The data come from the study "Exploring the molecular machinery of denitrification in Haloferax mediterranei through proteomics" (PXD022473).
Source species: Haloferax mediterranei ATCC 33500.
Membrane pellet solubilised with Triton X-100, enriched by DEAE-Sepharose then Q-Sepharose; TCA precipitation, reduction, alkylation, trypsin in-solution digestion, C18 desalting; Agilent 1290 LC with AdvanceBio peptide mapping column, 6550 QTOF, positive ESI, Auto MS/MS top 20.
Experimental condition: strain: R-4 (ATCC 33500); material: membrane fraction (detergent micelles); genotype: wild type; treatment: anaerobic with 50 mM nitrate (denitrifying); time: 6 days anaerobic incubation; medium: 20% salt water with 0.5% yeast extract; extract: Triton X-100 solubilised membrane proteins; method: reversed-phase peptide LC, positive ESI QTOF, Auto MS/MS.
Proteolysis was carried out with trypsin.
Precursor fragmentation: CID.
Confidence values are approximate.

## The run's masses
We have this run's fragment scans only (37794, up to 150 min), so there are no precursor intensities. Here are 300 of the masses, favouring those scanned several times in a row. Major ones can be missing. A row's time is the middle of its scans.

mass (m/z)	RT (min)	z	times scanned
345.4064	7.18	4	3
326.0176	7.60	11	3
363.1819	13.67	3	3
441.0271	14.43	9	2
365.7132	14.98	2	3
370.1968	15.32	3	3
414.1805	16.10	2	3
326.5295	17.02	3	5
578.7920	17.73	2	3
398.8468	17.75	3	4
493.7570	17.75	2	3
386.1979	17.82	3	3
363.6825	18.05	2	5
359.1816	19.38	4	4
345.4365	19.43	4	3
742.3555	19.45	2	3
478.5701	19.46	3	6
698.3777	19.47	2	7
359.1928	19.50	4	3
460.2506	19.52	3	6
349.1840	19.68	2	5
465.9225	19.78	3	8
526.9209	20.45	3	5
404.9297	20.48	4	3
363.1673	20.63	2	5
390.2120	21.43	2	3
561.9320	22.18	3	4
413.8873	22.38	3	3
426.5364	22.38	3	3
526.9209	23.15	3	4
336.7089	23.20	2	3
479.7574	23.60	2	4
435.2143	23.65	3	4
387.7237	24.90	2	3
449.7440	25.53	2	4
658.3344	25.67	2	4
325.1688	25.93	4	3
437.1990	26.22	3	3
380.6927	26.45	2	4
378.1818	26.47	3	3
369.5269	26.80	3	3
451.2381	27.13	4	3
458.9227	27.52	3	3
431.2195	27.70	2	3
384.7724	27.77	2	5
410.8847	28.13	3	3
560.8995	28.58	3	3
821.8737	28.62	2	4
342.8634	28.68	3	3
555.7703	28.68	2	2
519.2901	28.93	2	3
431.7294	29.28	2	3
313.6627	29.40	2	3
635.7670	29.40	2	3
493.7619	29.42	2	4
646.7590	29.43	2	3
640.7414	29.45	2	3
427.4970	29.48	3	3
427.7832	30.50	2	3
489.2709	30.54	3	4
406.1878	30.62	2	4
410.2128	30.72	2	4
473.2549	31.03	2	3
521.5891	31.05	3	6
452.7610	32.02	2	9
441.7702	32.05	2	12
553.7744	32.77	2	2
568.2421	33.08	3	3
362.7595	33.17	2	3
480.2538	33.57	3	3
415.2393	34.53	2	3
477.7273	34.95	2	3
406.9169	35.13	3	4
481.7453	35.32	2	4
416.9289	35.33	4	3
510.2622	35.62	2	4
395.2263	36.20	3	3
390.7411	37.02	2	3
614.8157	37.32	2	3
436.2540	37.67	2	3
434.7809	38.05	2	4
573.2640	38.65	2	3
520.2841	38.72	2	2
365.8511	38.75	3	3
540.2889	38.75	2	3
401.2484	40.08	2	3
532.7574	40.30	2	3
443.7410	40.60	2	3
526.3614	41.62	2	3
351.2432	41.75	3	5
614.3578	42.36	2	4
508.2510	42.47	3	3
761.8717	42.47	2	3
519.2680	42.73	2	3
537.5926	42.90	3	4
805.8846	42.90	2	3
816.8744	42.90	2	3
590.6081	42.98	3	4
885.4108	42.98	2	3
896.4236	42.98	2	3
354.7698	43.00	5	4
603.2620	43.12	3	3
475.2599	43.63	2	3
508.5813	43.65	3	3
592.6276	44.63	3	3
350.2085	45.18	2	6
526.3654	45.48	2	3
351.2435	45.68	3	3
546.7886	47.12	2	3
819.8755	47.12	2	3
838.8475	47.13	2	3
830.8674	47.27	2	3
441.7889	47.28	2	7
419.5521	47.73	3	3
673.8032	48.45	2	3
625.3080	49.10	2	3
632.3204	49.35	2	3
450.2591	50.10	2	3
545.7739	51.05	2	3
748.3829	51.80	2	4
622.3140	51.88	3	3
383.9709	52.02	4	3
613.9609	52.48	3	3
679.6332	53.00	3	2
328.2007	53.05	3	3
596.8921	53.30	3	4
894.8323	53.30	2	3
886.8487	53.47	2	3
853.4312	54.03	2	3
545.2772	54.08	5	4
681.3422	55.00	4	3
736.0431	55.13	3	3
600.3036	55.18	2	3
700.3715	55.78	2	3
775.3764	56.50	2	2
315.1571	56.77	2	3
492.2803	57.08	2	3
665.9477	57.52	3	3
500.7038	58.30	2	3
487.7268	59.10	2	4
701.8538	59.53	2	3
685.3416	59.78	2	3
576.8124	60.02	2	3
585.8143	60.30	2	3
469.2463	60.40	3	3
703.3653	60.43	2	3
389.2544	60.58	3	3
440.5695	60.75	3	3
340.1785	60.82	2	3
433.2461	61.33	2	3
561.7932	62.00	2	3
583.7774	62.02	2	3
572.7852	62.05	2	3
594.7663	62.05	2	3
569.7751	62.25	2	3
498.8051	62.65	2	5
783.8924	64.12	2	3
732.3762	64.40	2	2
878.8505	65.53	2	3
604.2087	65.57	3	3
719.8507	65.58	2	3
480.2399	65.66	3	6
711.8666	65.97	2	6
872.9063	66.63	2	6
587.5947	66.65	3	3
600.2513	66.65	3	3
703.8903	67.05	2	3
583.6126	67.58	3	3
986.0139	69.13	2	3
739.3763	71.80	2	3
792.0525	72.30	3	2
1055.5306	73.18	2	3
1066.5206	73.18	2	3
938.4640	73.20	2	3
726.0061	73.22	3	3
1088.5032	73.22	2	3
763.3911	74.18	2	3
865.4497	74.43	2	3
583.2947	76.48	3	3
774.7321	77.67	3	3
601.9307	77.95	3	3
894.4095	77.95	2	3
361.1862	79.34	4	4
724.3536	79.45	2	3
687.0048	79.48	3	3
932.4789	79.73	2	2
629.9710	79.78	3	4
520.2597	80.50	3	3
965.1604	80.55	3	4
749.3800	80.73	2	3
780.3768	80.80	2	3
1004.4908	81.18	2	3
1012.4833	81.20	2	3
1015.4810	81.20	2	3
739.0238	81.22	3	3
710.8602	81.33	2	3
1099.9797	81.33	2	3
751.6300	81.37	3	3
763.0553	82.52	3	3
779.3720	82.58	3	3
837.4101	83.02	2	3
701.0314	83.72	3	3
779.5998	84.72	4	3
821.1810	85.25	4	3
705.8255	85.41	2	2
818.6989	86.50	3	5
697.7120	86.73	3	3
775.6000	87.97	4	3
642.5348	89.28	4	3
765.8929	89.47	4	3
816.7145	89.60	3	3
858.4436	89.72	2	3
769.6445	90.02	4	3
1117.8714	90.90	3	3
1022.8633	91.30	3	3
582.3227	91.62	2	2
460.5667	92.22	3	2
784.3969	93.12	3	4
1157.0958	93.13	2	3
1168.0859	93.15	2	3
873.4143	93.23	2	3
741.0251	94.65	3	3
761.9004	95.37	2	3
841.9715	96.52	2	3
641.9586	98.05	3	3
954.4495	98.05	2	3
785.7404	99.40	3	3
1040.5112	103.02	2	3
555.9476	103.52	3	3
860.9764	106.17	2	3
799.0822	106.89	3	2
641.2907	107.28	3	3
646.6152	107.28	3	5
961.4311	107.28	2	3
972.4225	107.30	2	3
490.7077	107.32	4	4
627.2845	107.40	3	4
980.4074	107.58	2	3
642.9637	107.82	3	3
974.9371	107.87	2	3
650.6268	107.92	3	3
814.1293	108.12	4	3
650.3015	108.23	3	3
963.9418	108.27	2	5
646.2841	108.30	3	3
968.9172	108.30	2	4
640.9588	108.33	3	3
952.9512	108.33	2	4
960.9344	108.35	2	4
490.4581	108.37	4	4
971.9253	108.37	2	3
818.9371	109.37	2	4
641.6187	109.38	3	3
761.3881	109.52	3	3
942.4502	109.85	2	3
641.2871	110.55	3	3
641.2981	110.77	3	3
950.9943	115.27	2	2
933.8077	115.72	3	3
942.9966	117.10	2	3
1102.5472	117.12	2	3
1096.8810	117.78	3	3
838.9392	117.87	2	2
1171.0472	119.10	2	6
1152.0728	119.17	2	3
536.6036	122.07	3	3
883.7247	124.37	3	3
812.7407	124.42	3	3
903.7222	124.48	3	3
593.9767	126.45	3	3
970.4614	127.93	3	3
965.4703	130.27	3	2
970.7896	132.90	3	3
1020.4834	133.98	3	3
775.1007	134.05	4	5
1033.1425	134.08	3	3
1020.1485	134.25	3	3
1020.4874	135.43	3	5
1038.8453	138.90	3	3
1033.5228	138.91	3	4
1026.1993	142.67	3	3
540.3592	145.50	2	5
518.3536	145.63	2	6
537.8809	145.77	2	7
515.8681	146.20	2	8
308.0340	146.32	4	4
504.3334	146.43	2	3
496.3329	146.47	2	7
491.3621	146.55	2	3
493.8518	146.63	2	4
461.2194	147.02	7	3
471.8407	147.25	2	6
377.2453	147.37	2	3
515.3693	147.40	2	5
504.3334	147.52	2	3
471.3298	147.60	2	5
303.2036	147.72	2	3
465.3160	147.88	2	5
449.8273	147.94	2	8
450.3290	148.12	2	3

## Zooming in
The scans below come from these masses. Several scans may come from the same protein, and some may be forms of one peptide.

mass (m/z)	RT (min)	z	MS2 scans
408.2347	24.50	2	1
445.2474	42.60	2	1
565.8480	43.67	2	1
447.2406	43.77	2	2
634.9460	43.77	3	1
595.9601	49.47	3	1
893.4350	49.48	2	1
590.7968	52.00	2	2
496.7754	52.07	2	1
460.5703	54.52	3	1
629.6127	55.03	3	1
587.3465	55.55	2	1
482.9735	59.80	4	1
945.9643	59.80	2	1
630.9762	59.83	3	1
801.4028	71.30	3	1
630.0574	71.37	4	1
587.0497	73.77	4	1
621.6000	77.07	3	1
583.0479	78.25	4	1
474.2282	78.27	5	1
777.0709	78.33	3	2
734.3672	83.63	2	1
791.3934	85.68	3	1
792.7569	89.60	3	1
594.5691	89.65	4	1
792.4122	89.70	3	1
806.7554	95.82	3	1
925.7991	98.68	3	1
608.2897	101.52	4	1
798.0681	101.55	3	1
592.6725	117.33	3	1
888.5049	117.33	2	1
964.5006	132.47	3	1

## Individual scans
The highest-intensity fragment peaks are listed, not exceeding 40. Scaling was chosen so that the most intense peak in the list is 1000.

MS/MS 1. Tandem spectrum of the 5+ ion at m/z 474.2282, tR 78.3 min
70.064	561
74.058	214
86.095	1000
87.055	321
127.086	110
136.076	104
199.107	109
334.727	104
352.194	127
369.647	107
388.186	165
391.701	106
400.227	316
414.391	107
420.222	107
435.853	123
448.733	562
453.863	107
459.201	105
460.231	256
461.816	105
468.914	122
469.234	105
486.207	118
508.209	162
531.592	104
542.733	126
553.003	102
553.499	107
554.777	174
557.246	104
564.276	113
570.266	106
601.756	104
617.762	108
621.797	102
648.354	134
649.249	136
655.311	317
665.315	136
Sequence: none found

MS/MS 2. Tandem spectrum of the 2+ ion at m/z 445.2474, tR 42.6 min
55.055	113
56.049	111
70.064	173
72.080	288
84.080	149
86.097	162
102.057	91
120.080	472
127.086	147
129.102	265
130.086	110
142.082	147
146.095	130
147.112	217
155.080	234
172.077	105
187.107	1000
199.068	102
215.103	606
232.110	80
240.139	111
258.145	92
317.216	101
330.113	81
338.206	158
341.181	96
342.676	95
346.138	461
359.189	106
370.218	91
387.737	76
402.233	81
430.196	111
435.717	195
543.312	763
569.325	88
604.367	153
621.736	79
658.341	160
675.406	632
Sequence: DVASTVLGK (probable)
Source protein: Nucleotide pyrophosphatase (HFX_1590, I3R4Y6)
Fragment assignments: 147.112 (y1) | 317.216 (y3) | 604.367 (y6) | 675.406 (y7) | 338.206 (y7^2) | 387.737 (y8^2) | 215.103 (b2) | 129.102 (y1-H2O) | 130.086 (y1-NH3) | 187.107 (a2) | 258.145 (a3) | 72.080 (imm(V)) | 84.080 (imm(K-NH3)) | 86.097 (imm(L/I))

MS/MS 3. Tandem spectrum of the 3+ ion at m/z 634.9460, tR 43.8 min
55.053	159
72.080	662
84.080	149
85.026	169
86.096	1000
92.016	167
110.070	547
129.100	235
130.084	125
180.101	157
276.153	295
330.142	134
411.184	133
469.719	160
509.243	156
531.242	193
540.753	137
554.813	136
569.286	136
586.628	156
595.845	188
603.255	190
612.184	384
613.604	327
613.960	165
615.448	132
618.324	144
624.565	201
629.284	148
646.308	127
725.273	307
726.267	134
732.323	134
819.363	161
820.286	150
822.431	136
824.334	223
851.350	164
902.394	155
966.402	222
Sequence: HDDEDIVIM[Oxidation]SDHGFEK (probable)
Source protein: Nucleotide pyrophosphatase (HFX_1590, I3R4Y6)
Fragment assignments: 276.153 (y2) | 732.323 (y6) | 819.363 (y7) | 966.402 (y8) | 646.308 (y11^2) | 612.184 (b5) | 725.273 (b6) | 824.334 (b7) | 129.100 (y1-H2O) | 130.084 (y1-NH3) | 902.394 (y8-CH4SO) | 531.242 (y9-H2O^2) | 613.604 (prec-CH4SO^3) | 72.080 (imm(V)) | 84.080 (imm(K-NH3)) | 86.096 (imm(L/I)) | 110.070 (imm(H))

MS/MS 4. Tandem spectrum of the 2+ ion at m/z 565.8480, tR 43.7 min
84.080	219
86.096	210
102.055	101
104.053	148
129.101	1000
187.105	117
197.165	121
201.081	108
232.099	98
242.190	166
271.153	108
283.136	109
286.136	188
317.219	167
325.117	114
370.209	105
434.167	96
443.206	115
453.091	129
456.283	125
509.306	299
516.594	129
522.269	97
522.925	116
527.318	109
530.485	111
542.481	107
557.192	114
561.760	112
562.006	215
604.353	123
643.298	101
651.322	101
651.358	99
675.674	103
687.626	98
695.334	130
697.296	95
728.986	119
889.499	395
Sequence: LKDVASTVLGK (confident)
Source protein: Nucleotide pyrophosphatase (HFX_1590, I3R4Y6)
Fragment assignments: 317.219 (y3) | 889.499 (y9) | 509.306 (y10^2) | 242.190 (b2) | 456.283 (b4) | 527.318 (b5) | 129.101 (y1-H2O) | 187.105 (y2-NH3) | 84.080 (imm(K-NH3)) | 86.096 (imm(L/I))

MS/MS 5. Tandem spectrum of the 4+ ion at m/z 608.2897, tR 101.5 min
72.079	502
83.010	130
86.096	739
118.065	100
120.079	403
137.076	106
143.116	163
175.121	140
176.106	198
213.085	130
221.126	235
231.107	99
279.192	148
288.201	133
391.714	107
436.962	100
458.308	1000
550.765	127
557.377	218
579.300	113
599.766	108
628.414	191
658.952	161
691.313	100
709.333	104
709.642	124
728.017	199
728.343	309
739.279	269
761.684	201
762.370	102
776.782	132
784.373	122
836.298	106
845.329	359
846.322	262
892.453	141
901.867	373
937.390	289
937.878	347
Sequence: FTGFEHFIESEDPDLAVGLIR, carrying a calcium ion in place of two protons (+37.947 Da) at an undetermined site (possible)
Source protein: Nucleotide pyrophosphatase (HFX_1590, I3R4Y6), if the peptide is right
Fragment assignments: 175.121 (y1) | 288.201 (y2) | 458.308 (y4) | 557.377 (y5) | 279.192 (y5^2) | 628.414 (y6) | 728.017 (y19^3) | 761.684 (y20^3) | 739.279 (b12^2) | 845.329 (b14^2) | 901.867 (b15^2) | 937.390 (b16^2) | 221.126 (a2) | 213.085 (internal-DP) | 72.079 (imm(V)) | 86.096 (imm(L/I)) | 120.079 (imm(F))

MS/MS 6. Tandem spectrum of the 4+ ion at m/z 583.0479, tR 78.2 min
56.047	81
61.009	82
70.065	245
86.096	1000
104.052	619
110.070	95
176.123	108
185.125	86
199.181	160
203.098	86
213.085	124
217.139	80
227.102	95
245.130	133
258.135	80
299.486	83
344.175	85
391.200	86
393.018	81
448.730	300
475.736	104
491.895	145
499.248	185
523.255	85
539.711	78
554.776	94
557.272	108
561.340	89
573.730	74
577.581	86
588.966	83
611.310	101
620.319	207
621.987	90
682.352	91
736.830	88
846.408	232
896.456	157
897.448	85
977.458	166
Sequence: GGPHTPDLAMIIETPEIHASSR (probable)
Source protein: Nucleotide pyrophosphatase (HFX_1590, I3R4Y6)
Fragment assignments: 557.272 (y5) | 896.456 (y8) | 448.730 (y8^2) | 299.486 (y8^3) | 499.248 (y9^2) | 620.319 (y11^2) | 846.408 (b9) | 977.458 (b10) | 391.200 (y7-H2O^2) | 554.776 (y10-H2O^2) | 611.310 (y11-H2O^2) | 213.085 (internal-PD) | 227.102 (internal-PE) | 245.130 (internal-MI) | 70.065 (imm(P)) | 86.096 (imm(L/I)) | 104.052 (imm(M)) | 110.070 (imm(H))

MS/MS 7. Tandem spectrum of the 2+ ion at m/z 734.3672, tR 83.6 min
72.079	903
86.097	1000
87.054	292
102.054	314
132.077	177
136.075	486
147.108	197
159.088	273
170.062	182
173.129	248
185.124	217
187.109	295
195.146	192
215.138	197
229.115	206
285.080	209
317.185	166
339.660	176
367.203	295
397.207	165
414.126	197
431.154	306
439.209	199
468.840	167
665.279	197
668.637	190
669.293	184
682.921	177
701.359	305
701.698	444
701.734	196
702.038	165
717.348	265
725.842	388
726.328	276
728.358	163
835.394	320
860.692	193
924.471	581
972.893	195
Sequence: WDELTELVDGYK (probable)
Source protein: Nucleotide pyrophosphatase (HFX_1590, I3R4Y6)
Fragment assignments: 367.203 (y3) | 924.471 (y8) | 431.154 (b3) | 725.842 (prec-NH3^2) | 72.079 (imm(V)) | 86.097 (imm(L/I)) | 102.054 (imm(E)) | 136.075 (imm(Y))

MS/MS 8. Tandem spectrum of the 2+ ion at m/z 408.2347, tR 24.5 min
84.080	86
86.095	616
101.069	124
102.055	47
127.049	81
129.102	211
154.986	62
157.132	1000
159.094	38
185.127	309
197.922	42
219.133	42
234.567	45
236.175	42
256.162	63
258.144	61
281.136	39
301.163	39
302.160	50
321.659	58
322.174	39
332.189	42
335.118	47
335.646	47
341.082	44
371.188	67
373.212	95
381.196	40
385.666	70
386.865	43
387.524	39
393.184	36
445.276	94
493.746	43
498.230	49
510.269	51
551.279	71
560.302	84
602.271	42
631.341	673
Sequence: AIADIGQK (confident)
Source protein: Nucleotide pyrophosphatase (HFX_1590, I3R4Y6)
Fragment assignments: 332.189 (y3) | 445.276 (y4) | 560.302 (y5) | 631.341 (y6) | 185.127 (b2) | 256.162 (b3) | 371.188 (b4) | 129.102 (y1-H2O) | 258.144 (y2-NH3) | 157.132 (a2) | 84.080 (imm(K-NH3)) | 86.095 (imm(L/I)) | 101.069 (imm(Q))

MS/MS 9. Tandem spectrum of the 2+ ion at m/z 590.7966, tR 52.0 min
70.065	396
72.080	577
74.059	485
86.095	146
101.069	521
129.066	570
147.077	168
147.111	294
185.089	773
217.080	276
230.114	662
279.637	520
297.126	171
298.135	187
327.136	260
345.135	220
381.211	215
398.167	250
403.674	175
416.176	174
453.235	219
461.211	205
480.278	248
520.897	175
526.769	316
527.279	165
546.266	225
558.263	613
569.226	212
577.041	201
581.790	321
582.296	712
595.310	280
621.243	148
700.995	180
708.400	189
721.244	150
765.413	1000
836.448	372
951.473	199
Sequence: GATDAGLDVSFK (confident)
Source protein: Nucleotide pyrophosphatase (HFX_1590, I3R4Y6)
Fragment assignments: 147.111 (y1) | 381.211 (y3) | 480.278 (y4) | 595.310 (y5) | 708.400 (y6) | 765.413 (y7) | 836.448 (y8) | 951.473 (y9) | 526.769 (y10^2) | 129.066 (b2) | 230.114 (b3) | 345.135 (b4) | 416.176 (b5) | 327.136 (b4-H2O) | 398.167 (b5-H2O) | 101.069 (a2) | 581.790 (prec-H2O^2) | 217.080 (internal-TD) | 72.080 (imm(V)) | 74.059 (imm(T)) | 86.095 (imm(L/I))

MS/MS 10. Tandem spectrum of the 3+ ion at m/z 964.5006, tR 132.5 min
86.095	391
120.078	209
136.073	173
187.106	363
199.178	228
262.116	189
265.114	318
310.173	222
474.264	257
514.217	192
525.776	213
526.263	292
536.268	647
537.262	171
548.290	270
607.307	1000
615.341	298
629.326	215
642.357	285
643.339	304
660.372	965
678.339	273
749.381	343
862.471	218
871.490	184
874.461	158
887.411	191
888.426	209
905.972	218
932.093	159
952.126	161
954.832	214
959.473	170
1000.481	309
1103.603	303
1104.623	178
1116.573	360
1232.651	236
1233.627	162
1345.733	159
Sequence: SVVFNIPGSYPWQAIEGAIIAAAPEYK (probable)
Source protein: Nucleotide pyrophosphatase (HFX_1590, I3R4Y6)
Fragment assignments: 310.173 (y2) | 536.268 (y4) | 607.307 (y5) | 678.339 (y6) | 749.381 (y7) | 862.471 (y8) | 1103.603 (y11) | 1232.651 (y12) | 1345.733 (y13) | 1116.573 (y21^2) | 187.106 (b2) | 660.372 (b6) | 905.972 (y17-NH3^2) | 642.357 (b6-H2O) | 643.339 (b6-NH3) | 262.116 (internal-FN) | 86.095 (imm(L/I)) | 120.078 (imm(F)) | 136.073 (imm(Y))

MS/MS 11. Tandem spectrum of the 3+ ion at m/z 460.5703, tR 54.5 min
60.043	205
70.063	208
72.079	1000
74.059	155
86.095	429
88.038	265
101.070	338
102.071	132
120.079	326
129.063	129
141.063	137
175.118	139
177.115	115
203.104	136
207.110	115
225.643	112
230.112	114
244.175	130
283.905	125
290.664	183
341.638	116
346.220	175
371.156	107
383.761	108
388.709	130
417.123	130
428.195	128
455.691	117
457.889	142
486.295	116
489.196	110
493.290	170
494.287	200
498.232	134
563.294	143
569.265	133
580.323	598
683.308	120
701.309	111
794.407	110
Against scan 9, the neutral mass is about 199.11 Da heavier. Recurring here: that scan's b2 and b3. Shifted by that mass: that scan's y1 to 346.220 (y2 here), y3 to 580.323 (y4 here), y5 to 794.407 (y6 here).
Sequence: GATDAGLDVSFK[Carbamyl]R (probable)
Source protein: Nucleotide pyrophosphatase (HFX_1590, I3R4Y6)
Fragment assignments: 175.118 (y1) | 346.220 (y2) | 493.290 (y3) | 580.323 (y4) | 290.664 (y4^2) | 794.407 (y6) | 129.063 (b2) | 230.112 (b3) | 701.309 (b8) | 563.294 (y4-NH3) | 388.709 (y6-H2O^2) | 683.308 (b8-H2O) | 101.070 (a2) | 72.079 (imm(V)) | 74.059 (imm(T)) | 86.095 (imm(L/I)) | 88.038 (imm(D)) | 120.079 (imm(F))

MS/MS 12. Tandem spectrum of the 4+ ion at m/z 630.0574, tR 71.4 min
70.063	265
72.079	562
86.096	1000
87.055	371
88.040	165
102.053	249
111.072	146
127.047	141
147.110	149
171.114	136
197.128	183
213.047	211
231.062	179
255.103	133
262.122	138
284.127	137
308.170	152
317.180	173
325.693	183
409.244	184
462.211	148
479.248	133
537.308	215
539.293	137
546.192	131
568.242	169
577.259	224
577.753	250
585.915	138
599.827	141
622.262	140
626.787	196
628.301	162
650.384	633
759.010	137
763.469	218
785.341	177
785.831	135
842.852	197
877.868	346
Sequence: VAHHYWETEVSDDNALLQVYK (confident)
Source protein: Nucleotide pyrophosphatase (HFX_1590, I3R4Y6)
Fragment assignments: 409.244 (y3) | 537.308 (y4) | 650.384 (y5) | 325.693 (y5^2) | 763.469 (y6) | 171.114 (b2) | 308.170 (b3) | 462.211 (b7^2) | 577.259 (b9^2) | 626.787 (b10^2) | 785.341 (b13^2) | 877.868 (b15^2) | 317.180 (y5-NH3^2) | 568.242 (b9-H2O^2) | 231.062 (internal-DD) | 72.079 (imm(V)) | 86.096 (imm(L/I)) | 87.055 (imm(N)) | 88.040 (imm(D))

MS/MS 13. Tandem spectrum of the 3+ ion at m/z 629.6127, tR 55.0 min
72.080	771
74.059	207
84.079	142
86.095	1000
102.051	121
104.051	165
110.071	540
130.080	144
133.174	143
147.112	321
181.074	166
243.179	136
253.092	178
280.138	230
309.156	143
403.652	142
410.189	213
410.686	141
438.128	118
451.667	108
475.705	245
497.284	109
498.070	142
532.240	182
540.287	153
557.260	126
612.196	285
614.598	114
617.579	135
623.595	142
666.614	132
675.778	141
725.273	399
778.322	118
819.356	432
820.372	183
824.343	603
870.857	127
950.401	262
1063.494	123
Against scan 3, this peptide measures about 16.00 Da lighter. Recurring here: scan 3's b5, b6, b7 and y7. Moved by the same mass: scan 3's y8 to 950.401.
Sequence: HDDEDIVIMSDHGFEK (confident)
Source protein: Nucleotide pyrophosphatase (HFX_1590, I3R4Y6)
Fragment assignments: 147.112 (y1) | 74.059 (y1^2) | 309.156 (y5^2) | 819.356 (y7) | 410.189 (y7^2) | 950.401 (y8) | 475.705 (y8^2) | 1063.494 (y9) | 532.240 (y9^2) | 253.092 (b2) | 612.196 (b5) | 725.273 (b6) | 824.343 (b7) | 870.857 (b15^2) | 72.080 (imm(V)) | 86.095 (imm(L/I)) | 104.051 (imm(M)) | 110.071 (imm(H))

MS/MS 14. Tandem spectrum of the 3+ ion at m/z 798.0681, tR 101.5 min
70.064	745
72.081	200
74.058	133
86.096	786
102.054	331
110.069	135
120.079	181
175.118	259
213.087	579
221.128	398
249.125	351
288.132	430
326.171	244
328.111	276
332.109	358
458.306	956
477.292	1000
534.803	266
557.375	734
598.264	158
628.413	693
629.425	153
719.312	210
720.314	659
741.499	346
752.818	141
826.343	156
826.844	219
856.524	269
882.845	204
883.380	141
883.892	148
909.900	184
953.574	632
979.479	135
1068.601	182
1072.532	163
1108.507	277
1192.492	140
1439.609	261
Sequence: FTGFEHFIESEDPDLAVGLIR (confident)
Source protein: Nucleotide pyrophosphatase (HFX_1590, I3R4Y6)
Fragment assignments: 175.118 (y1) | 458.306 (y4) | 557.375 (y5) | 628.413 (y6) | 741.499 (y7) | 856.524 (y8) | 953.574 (y9) | 477.292 (y9^2) | 1068.601 (y10) | 534.803 (y10^2) | 1072.532 (y19^2) | 249.125 (b2) | 719.312 (b6) | 1108.507 (b9) | 598.264 (b10^2) | 1439.609 (b12) | 720.314 (b12^2) | 826.343 (b14^2) | 288.132 (b3-H2O) | 221.128 (a2) | 213.087 (internal-DP) | 326.171 (internal-PDL) | 328.111 (internal-DPD) | 332.109 (internal-SED) | 70.064 (imm(P)) | 72.081 (imm(V)) | 86.096 (imm(L/I)) | 102.054 (imm(E)) | 110.069 (imm(H)) | 120.079 (imm(F)) | 826.844 (b14^2 iso1)

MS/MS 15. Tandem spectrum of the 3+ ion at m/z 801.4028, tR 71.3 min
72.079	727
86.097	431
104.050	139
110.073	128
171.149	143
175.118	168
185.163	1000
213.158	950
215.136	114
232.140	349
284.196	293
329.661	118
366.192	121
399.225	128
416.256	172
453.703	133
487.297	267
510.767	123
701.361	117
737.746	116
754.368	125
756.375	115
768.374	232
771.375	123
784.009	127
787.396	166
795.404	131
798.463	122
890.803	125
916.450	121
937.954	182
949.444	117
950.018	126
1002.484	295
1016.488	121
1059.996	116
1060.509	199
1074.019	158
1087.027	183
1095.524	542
Sequence: VLADEGFVHLTDSGDSTK[Carbamyl]AALGR (unlikely)
Source protein: Nucleotide pyrophosphatase (HFX_1590, I3R4Y6), if the peptide is right
Fragment assignments: 175.118 (y1) | 232.140 (y2) | 416.256 (y4) | 487.297 (y5) | 937.954 (y18^2) | 1002.484 (y19^2) | 1059.996 (y20^2) | 1095.524 (y21^2) | 768.374 (y22^3) | 213.158 (b2) | 284.196 (b3) | 399.225 (b4) | 949.444 (b18-H2O^2) | 185.163 (a2) | 795.404 (prec-H2O^3) | 215.136 (internal-LT) | 72.079 (imm(V)) | 86.097 (imm(L/I)) | 110.073 (imm(H))

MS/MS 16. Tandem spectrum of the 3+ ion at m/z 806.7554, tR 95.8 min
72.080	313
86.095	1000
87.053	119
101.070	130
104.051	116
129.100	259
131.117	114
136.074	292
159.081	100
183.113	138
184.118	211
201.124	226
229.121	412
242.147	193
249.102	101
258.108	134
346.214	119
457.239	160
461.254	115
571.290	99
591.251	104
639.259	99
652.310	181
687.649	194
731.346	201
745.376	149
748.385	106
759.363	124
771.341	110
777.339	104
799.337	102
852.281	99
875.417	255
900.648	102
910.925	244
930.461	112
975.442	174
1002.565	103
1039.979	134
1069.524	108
Sequence: NDKVPGSLDYVDLSLELVDK[Carbamyl]R (unlikely)
Source protein: Nucleotide pyrophosphatase (HFX_1590, I3R4Y6), if the peptide is right
Fragment assignments: 346.214 (y2) | 461.254 (y3) | 1002.565 (y8) | 457.239 (b4) | 229.121 (b4^2) | 652.310 (b12^2) | 72.080 (imm(V)) | 86.095 (imm(L/I)) | 136.074 (imm(Y))

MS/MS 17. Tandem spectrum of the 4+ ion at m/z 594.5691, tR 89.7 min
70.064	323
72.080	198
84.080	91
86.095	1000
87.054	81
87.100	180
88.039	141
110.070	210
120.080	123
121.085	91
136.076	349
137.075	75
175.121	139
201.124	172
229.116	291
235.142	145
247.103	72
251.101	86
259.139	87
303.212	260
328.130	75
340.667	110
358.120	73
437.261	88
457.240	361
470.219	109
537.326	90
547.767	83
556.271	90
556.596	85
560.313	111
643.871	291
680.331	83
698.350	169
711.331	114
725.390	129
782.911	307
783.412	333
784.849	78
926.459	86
Sequence: NDKVPGSLDYVDLSLELVDKR (probable)
Source protein: Nucleotide pyrophosphatase (HFX_1590, I3R4Y6)
Fragment assignments: 175.121 (y1) | 303.212 (y2) | 643.871 (y11^2) | 725.390 (y12^2) | 782.911 (y13^2) | 457.240 (b4) | 698.350 (b7) | 926.459 (b9) | 680.331 (b7-H2O) | 340.667 (b7-H2O^2) | 87.054 (a1) | 201.124 (internal-SL) | 70.064 (imm(P)) | 72.080 (imm(V)) | 84.080 (imm(K-NH3)) | 86.095 (imm(L/I)) | 88.039 (imm(D)) | 136.076 (imm(Y)) | 87.100 (imm(L/I) iso1) | 783.412 (y13^2 iso1)

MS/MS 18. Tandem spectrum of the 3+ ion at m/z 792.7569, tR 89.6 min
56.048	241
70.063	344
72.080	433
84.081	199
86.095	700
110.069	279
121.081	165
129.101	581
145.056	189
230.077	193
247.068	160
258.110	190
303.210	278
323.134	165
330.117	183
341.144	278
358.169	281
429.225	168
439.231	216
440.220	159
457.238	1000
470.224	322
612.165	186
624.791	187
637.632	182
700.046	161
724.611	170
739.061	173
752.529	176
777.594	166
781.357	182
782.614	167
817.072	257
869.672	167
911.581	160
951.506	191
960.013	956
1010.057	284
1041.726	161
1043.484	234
Sequence: NDKVPGSLDYVDLSLELVDKR via the M+1 peak (possible)
Source protein: Nucleotide pyrophosphatase (HFX_1590, I3R4Y6), if the peptide is right
Fragment assignments: 303.210 (y2) | 960.013 (y17^2) | 230.077 (b2) | 358.169 (b3) | 457.238 (b4) | 951.506 (y17-NH3^2) | 341.144 (b3-NH3) | 439.231 (b4-H2O) | 440.220 (b4-NH3) | 470.224 (internal-PGSLD) | 70.063 (imm(P)) | 72.080 (imm(V)) | 84.081 (imm(K-NH3)) | 86.095 (imm(L/I))

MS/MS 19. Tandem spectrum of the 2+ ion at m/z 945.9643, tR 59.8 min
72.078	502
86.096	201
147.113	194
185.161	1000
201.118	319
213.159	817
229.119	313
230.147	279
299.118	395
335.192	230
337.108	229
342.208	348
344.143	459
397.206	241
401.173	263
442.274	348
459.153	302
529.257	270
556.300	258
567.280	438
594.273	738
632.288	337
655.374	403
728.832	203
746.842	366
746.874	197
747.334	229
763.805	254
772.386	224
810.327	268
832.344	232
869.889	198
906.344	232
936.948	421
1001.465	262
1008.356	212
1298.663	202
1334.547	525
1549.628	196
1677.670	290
Sequence: VLADEGFVHLTDSGDSTK (probable)
Source protein: Nucleotide pyrophosphatase (HFX_1590, I3R4Y6)
Fragment assignments: 147.113 (y1) | 335.192 (y3) | 594.273 (y6) | 746.842 (y14^2) | 213.159 (b2) | 230.147 (y2-H2O) | 567.280 (b6-H2O) | 185.161 (a2) | 936.948 (prec-H2O^2) | 86.096 (imm(L/I))

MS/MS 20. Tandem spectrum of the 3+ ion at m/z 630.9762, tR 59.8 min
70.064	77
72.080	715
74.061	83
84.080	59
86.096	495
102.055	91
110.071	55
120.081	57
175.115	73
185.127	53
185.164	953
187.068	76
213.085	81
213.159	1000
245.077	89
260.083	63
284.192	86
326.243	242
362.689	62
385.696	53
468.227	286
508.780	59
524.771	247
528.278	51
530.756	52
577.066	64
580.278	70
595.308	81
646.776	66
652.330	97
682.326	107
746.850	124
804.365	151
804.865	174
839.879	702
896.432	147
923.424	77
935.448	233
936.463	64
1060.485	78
Sequence: VLADEGFVHLTDSGDSTK (confident)
Source protein: Nucleotide pyrophosphatase (HFX_1590, I3R4Y6)
Fragment assignments: 74.061 (y1^2) | 923.424 (y9) | 1060.485 (y10) | 530.756 (y10^2) | 580.278 (y11^2) | 682.326 (y13^2) | 746.850 (y14^2) | 804.365 (y15^2) | 839.879 (y16^2) | 896.432 (y17^2) | 213.159 (b2) | 284.192 (b3) | 185.164 (a2) | 185.127 (internal-LA) | 245.077 (internal-DE) | 72.080 (imm(V)) | 84.080 (imm(K-NH3)) | 86.096 (imm(L/I)) | 102.055 (imm(E)) | 110.071 (imm(H)) | 120.081 (imm(F)) | 804.865 (y15^2 iso1)

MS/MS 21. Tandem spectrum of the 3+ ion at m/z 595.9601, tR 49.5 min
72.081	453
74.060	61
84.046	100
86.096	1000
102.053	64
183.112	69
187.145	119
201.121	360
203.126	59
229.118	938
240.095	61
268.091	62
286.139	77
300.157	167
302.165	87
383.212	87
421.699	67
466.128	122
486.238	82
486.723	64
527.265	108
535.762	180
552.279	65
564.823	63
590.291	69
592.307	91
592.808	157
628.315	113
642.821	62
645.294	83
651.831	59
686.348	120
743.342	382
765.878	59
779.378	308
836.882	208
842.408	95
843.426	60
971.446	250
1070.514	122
Sequence: LDADSTLVEVDTSGHAR (confident)
Source protein: Nucleotide pyrophosphatase (HFX_1590, I3R4Y6)
Fragment assignments: 383.212 (y3) | 527.265 (y5) | 628.315 (y6) | 743.342 (y7) | 842.408 (y8) | 971.446 (y9) | 486.238 (y9^2) | 1070.514 (y10) | 535.762 (y10^2) | 592.307 (y11^2) | 642.821 (y12^2) | 686.348 (y13^2) | 779.378 (y15^2) | 836.882 (y16^2) | 229.118 (b2) | 300.157 (b3) | 201.121 (a2) | 590.291 (prec-NH3^3) | 72.081 (imm(V)) | 74.060 (imm(T)) | 84.046 (imm(E-H2O)) | 86.096 (imm(L/I))

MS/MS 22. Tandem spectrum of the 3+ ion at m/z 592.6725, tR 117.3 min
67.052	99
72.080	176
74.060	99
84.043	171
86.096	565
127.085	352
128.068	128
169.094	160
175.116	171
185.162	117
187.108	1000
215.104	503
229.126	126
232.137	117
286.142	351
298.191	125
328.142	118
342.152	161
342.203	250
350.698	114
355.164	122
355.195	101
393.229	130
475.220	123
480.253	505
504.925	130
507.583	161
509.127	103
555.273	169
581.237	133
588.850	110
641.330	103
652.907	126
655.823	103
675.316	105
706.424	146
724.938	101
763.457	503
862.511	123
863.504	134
Sequence: DVASTVLGK[Carbamyl]VGLLSFAR (probable)
Source protein: Nucleotide pyrophosphatase (HFX_1590, I3R4Y6)
Fragment assignments: 175.116 (y1) | 393.229 (y3) | 480.253 (y4) | 706.424 (y6) | 763.457 (y7) | 862.511 (y8) | 215.104 (b2) | 286.142 (b3) | 229.126 (y2-NH3) | 355.164 (b4-H2O) | 555.273 (b6-H2O) | 187.108 (a2) | 72.080 (imm(V)) | 74.060 (imm(T)) | 86.096 (imm(L/I))

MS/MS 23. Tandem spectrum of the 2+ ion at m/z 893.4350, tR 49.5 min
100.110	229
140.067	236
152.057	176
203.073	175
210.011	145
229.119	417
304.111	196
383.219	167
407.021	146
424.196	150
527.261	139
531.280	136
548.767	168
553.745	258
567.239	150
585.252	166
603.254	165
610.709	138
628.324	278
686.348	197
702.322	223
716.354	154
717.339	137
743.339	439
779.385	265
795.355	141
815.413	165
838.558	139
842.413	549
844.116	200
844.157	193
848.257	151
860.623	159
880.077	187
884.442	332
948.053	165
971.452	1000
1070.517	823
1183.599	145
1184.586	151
Same neutral mass as scan 21, at another charge and at about the same time. Recurring here: scan 21's y5, y6, y7, y8, y9, y10, y13^2 and y15^2.
Sequence: LDADSTLVEVDTSGHAR (confident)
Source protein: Nucleotide pyrophosphatase (HFX_1590, I3R4Y6)
Fragment assignments: 383.219 (y3) | 527.261 (y5) | 628.324 (y6) | 743.339 (y7) | 842.413 (y8) | 971.452 (y9) | 1070.517 (y10) | 1183.599 (y11) | 686.348 (y13^2) | 779.385 (y15^2) | 229.119 (b2) | 603.254 (b6) | 716.354 (b7) | 815.413 (b8) | 585.252 (b6-H2O) | 884.442 (prec-H2O^2)

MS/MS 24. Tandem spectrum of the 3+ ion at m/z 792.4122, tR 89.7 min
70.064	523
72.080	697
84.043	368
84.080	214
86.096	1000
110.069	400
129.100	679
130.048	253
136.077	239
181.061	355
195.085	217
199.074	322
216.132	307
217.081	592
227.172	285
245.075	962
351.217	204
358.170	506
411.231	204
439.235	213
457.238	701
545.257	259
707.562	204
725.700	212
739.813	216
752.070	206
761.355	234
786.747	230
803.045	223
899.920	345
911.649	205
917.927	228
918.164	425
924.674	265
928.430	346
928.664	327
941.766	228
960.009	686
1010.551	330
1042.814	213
Sequence: NDKVPGSLDYVDLSLELVDKR (possible)
Source protein: Nucleotide pyrophosphatase (HFX_1590, I3R4Y6), if the peptide is right
Fragment assignments: 960.009 (y17^2) | 358.170 (b3) | 457.238 (b4) | 545.257 (b10^2) | 439.235 (b4-H2O) | 786.747 (prec-NH3^3) | 70.064 (imm(P)) | 72.080 (imm(V)) | 84.043 (imm(E-H2O)) | 84.080 (imm(K-NH3)) | 86.096 (imm(L/I)) | 136.077 (imm(Y))

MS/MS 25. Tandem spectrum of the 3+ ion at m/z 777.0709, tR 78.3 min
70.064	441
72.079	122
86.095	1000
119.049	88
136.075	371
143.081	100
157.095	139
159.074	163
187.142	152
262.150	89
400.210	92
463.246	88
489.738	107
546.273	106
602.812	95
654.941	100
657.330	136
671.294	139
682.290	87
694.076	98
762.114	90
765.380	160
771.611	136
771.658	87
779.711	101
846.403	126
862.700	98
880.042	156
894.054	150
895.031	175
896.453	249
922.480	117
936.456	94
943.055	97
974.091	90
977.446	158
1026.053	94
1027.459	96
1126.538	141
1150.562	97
The same neutral mass as scan 6, in a different charge state and at about the same time. Recurring here: scan 6's b9, b10 and y8.
Sequence: GGPHTPDLAMIIETPEIHASSR (probable)
Source protein: Nucleotide pyrophosphatase (HFX_1590, I3R4Y6)
Fragment assignments: 262.150 (y2) | 400.210 (y7^2) | 896.453 (y8) | 1126.538 (y10) | 846.403 (b9) | 977.446 (b10) | 70.064 (imm(P)) | 86.095 (imm(L/I))

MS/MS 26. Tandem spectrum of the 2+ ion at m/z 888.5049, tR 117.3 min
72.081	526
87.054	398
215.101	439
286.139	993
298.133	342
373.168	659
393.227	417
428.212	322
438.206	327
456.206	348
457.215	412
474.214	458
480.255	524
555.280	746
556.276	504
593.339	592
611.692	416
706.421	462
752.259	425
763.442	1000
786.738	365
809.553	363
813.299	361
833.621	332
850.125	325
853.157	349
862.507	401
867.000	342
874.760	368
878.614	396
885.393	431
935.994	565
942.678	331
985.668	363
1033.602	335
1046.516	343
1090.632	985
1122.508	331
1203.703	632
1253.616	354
The same neutral mass as scan 22, in a different charge state and at about the same time. Recurring here: that scan's b2, b3, y3, y4, y6, y7 and y8.
Sequence: DVASTVLGK[Carbamyl]VGLLSFAR (probable)
Source protein: Nucleotide pyrophosphatase (HFX_1590, I3R4Y6)
Fragment assignments: 393.227 (y3) | 480.255 (y4) | 593.339 (y5) | 706.421 (y6) | 763.442 (y7) | 862.507 (y8) | 1033.602 (y9) | 1090.632 (y10) | 1203.703 (y11) | 215.101 (b2) | 286.139 (b3) | 373.168 (b4) | 474.214 (b5) | 456.206 (b5-H2O) | 555.280 (b6-H2O) | 72.081 (imm(V))

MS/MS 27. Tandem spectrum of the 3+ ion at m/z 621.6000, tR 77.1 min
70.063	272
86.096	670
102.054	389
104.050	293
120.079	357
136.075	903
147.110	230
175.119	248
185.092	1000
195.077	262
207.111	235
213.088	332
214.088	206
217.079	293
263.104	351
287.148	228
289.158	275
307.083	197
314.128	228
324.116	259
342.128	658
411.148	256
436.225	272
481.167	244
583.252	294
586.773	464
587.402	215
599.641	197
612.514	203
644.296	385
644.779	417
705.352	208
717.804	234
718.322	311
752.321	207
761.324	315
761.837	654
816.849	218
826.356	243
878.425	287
Sequence: DPESFDMYGFTHFNR (confident)
Source protein: Nucleotide pyrophosphatase (HFX_1590, I3R4Y6)
Fragment assignments: 175.119 (y1) | 289.158 (y2) | 436.225 (y3) | 287.148 (y4^2) | 878.425 (y7) | 586.773 (y9^2) | 717.804 (y11^2) | 761.324 (y12^2) | 583.252 (y14^3) | 213.088 (b2) | 342.128 (b3) | 752.321 (y12-H2O^2) | 816.849 (y13-H2O^2) | 195.077 (b2-H2O) | 324.116 (b3-H2O) | 411.148 (b4-H2O) | 185.092 (a2) | 314.128 (a3) | 217.079 (internal-ES) | 263.104 (internal-FD) | 70.063 (imm(P)) | 102.054 (imm(E)) | 120.079 (imm(F)) | 136.075 (imm(Y))

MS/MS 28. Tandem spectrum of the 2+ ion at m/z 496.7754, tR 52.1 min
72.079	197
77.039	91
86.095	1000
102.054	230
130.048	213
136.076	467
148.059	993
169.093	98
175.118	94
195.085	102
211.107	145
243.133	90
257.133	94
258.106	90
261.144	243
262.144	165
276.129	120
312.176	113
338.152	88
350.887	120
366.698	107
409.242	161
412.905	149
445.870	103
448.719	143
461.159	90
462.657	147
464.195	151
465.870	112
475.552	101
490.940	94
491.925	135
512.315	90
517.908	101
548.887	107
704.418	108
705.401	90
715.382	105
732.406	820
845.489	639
Sequence: LRELGYLE (probable)
Source protein: Nucleotide pyrophosphatase (HFX_1590, I3R4Y6)
Fragment assignments: 148.059 (y1) | 261.144 (y2) | 512.315 (b4) | 732.406 (b6) | 845.489 (b7) | 130.048 (y1-H2O) | 243.133 (y2-H2O) | 715.382 (b6-NH3) | 86.095 (imm(L/I)) | 102.054 (imm(E)) | 136.076 (imm(Y))

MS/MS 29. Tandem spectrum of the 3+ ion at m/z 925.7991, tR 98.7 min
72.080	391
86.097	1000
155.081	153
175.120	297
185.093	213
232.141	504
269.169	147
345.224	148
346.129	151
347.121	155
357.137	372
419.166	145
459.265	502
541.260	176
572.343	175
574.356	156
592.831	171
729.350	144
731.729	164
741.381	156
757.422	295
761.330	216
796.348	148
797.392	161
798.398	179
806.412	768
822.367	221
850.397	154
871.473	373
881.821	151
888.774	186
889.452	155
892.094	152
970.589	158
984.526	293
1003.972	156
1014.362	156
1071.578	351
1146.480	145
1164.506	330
Sequence: MVSEEFVNDLPSGDALSLNNAINLGR (probable)
Source protein: Nucleotide pyrophosphatase (HFX_1590, I3R4Y6)
Fragment assignments: 175.120 (y1) | 232.141 (y2) | 345.224 (y3) | 459.265 (y4) | 572.343 (y5) | 757.422 (y7) | 871.473 (y8) | 1071.578 (y10) | 592.831 (y11^2) | 806.412 (y16^2) | 822.367 (b7) | 1164.506 (b10) | 357.137 (internal-PSGD) | 541.260 (internal-PSGDAL) | 72.080 (imm(V)) | 86.097 (imm(L/I))

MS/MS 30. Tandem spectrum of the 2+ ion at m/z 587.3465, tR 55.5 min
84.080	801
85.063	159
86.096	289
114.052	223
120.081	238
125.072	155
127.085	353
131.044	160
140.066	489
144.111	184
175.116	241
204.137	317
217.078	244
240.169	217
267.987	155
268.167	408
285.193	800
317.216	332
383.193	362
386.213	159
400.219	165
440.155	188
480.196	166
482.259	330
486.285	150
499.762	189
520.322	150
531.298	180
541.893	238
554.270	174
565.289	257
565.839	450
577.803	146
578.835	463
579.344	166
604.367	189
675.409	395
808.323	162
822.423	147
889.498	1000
Compared with scan 4, the neutral mass is about 43.00 Da heavier. Recurring here: scan 4's y3 and y9. Shifted by that mass: scan 4's b2 to 285.193.
Sequence: LK[Carbamyl]DVASTVLGK (probable)
Source protein: Nucleotide pyrophosphatase (HFX_1590, I3R4Y6)
Fragment assignments: 204.137 (y2) | 317.216 (y3) | 604.367 (y6) | 675.409 (y7) | 889.498 (y9) | 285.193 (b2) | 400.219 (b3) | 268.167 (b2-NH3) | 383.193 (b3-NH3) | 482.259 (b4-NH3) | 578.835 (prec-NH3^2) | 84.080 (imm(K-NH3)) | 86.096 (imm(L/I))

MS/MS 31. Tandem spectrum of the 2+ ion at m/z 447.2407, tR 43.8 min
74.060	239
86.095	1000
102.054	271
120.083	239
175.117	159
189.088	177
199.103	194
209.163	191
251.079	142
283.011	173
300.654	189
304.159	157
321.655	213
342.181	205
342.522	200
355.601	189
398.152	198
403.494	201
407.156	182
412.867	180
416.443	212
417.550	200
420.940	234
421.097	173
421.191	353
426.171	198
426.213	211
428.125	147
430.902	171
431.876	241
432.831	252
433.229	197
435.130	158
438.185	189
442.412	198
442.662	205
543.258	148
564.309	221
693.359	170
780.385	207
Sequence: LSEFLER (confident)
Source protein: Nucleotide pyrophosphatase (HFX_1590, I3R4Y6)
Fragment assignments: 175.117 (y1) | 304.159 (y2) | 564.309 (y4) | 780.385 (y6) | 86.095 (imm(L/I)) | 102.054 (imm(E))

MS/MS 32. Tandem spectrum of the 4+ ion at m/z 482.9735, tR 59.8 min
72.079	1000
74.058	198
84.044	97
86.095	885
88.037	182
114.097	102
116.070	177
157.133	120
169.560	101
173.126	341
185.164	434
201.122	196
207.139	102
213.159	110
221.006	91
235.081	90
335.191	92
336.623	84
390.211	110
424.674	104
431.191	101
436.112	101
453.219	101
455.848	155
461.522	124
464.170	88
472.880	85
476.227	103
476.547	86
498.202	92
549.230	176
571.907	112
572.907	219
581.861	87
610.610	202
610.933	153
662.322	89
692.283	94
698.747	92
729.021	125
Sequence: unassigned

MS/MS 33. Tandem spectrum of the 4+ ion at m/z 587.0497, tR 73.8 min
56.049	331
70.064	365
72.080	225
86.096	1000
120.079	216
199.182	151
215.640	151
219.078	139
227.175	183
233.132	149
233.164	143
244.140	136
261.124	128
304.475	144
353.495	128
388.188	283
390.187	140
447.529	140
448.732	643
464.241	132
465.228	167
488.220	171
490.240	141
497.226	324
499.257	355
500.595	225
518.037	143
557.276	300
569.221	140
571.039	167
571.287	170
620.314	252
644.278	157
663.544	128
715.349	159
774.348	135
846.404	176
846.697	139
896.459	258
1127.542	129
Against scan 6, the neutral mass is about 16.01 Da heavier. The peaks in common include that scan's b9, y5, y8, y8^2, y9^2 and y11^2.
Sequence: GGPHTPDLAM[Oxidation]IIETPEIHASSR (probable)
Source protein: Nucleotide pyrophosphatase (HFX_1590, I3R4Y6)
Fragment assignments: 557.276 (y5) | 896.459 (y8) | 448.732 (y8^2) | 499.257 (y9^2) | 620.314 (y11^2) | 500.595 (y13^3) | 388.188 (b8^2) | 846.404 (b9) | 497.226 (b10^2) | 244.140 (y2-H2O) | 644.278 (b7-H2O) | 488.220 (b10-H2O^2) | 199.182 (internal-II-CO) | 219.078 (internal-AM[Oxidation]) | 227.175 (internal-II) | 233.132 (internal-M[Oxidation]I-CO) | 261.124 (internal-M[Oxidation]I) | 70.064 (imm(P)) | 86.096 (imm(L/I))

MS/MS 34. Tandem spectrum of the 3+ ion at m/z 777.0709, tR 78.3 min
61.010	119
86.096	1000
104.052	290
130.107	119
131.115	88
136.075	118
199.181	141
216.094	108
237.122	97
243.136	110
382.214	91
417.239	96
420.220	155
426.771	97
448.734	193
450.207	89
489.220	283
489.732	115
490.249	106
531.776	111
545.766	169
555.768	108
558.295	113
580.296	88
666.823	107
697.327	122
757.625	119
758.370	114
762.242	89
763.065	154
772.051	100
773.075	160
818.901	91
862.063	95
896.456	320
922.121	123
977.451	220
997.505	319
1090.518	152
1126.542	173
The same precursor as scan 25 and at about the same time. Shared peaks include that scan's b10, y8 and y10.
Sequence: GGPHTPDLAMIIETPEIHASSR (probable)
Source protein: Nucleotide pyrophosphatase (HFX_1590, I3R4Y6)
Fragment assignments: 420.220 (y4) | 896.456 (y8) | 448.734 (y8^2) | 997.505 (y9) | 1126.542 (y10) | 450.207 (b5) | 977.451 (b10) | 489.220 (b10^2) | 1090.518 (b11) | 545.766 (b11^2) | 666.823 (b13^2) | 490.249 (y9-H2O^2) | 86.096 (imm(L/I)) | 104.052 (imm(M))

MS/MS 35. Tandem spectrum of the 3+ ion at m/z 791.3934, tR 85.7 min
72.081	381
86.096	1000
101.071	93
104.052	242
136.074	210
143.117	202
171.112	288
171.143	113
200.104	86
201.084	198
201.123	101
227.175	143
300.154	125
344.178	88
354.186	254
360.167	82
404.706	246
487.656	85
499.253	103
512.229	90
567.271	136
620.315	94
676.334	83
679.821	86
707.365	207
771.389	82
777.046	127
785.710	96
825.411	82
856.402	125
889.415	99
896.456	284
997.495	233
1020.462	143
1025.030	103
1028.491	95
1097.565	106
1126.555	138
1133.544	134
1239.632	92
Sequence: none found

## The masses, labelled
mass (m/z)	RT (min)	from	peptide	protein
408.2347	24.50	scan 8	AIADIGQK	Nucleotide pyrophosphatase (I3R4Y6)
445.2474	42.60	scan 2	DVASTVLGK	Nucleotide pyrophosphatase (I3R4Y6)
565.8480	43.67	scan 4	LKDVASTVLGK	Nucleotide pyrophosphatase (I3R4Y6)
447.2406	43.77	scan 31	LSEFLER	Nucleotide pyrophosphatase (I3R4Y6)
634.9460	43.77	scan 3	HDDEDIVIM[Oxidation]SDHGFEK	Nucleotide pyrophosphatase (I3R4Y6)
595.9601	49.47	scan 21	LDADSTLVEVDTSGHAR	Nucleotide pyrophosphatase (I3R4Y6)
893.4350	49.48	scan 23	LDADSTLVEVDTSGHAR	Nucleotide pyrophosphatase (I3R4Y6)
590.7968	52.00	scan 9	GATDAGLDVSFK	Nucleotide pyrophosphatase (I3R4Y6)
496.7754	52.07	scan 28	LRELGYLE	Nucleotide pyrophosphatase (I3R4Y6)
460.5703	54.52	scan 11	GATDAGLDVSFK[Carbamyl]R	Nucleotide pyrophosphatase (I3R4Y6)
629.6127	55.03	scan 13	HDDEDIVIMSDHGFEK	Nucleotide pyrophosphatase (I3R4Y6)
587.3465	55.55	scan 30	LK[Carbamyl]DVASTVLGK	Nucleotide pyrophosphatase (I3R4Y6)
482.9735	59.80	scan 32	not assigned	-
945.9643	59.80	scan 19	VLADEGFVHLTDSGDSTK	Nucleotide pyrophosphatase (I3R4Y6)
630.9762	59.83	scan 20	VLADEGFVHLTDSGDSTK	Nucleotide pyrophosphatase (I3R4Y6)
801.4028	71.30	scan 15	VLADEGFVHLTDSGDSTK[Carbamyl]AALGR (only a guess)	Nucleotide pyrophosphatase (I3R4Y6), if the peptide is right
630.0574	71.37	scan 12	VAHHYWETEVSDDNALLQVYK	Nucleotide pyrophosphatase (I3R4Y6)
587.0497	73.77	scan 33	GGPHTPDLAM[Oxidation]IIETPEIHASSR	Nucleotide pyrophosphatase (I3R4Y6)
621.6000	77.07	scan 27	DPESFDMYGFTHFNR	Nucleotide pyrophosphatase (I3R4Y6)
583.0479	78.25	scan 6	GGPHTPDLAMIIETPEIHASSR	Nucleotide pyrophosphatase (I3R4Y6)
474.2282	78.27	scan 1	not assigned	-
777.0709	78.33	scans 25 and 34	GGPHTPDLAMIIETPEIHASSR	Nucleotide pyrophosphatase (I3R4Y6)
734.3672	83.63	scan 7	WDELTELVDGYK	Nucleotide pyrophosphatase (I3R4Y6)
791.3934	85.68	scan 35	not assigned	-
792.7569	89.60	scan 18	NDKVPGSLDYVDLSLELVDKR via the M+1 peak (uncertain)	Nucleotide pyrophosphatase (I3R4Y6), if the peptide is right
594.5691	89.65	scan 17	NDKVPGSLDYVDLSLELVDKR	Nucleotide pyrophosphatase (I3R4Y6)
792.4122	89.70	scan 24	NDKVPGSLDYVDLSLELVDKR (uncertain)	Nucleotide pyrophosphatase (I3R4Y6), if the peptide is right
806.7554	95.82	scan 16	NDKVPGSLDYVDLSLELVDK[Carbamyl]R (only a guess)	Nucleotide pyrophosphatase (I3R4Y6), if the peptide is right
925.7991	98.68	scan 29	MVSEEFVNDLPSGDALSLNNAINLGR	Nucleotide pyrophosphatase (I3R4Y6)
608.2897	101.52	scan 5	FTGFEHFIESEDPDLAVGLIR, carrying a calcium ion in place of two protons (+37.947 Da) at an undetermined site (only a guess)	Nucleotide pyrophosphatase (I3R4Y6), if the peptide is right
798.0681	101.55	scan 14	FTGFEHFIESEDPDLAVGLIR	Nucleotide pyrophosphatase (I3R4Y6)
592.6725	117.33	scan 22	DVASTVLGK[Carbamyl]VGLLSFAR	Nucleotide pyrophosphatase (I3R4Y6)
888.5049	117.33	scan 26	DVASTVLGK[Carbamyl]VGLLSFAR	Nucleotide pyrophosphatase (I3R4Y6)
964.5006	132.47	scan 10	SVVFNIPGSYPWQAIEGAIIAAAPEYK	Nucleotide pyrophosphatase (I3R4Y6)

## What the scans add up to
- Scans 2, 3, 4, 6, 7, 8, 9, 10, 11, 12, 13, 14, 17, 19, 20, 21, 22, 23, 25, 26, 27, 28, 29, 30, 31, 33 and 34: 19 peptides of Nucleotide pyrophosphatase (HFX_1590, I3R4Y6). These scans cover residues 58-72, 100-126, 136-147, 150-191, 196-216, 222-244, 254-271, 277-295, 297-322, 330-337, 365-377, 381-419 and 508-515 of its 515 residues. Scans 5, 15, 16, 18 and 24 may belong here too.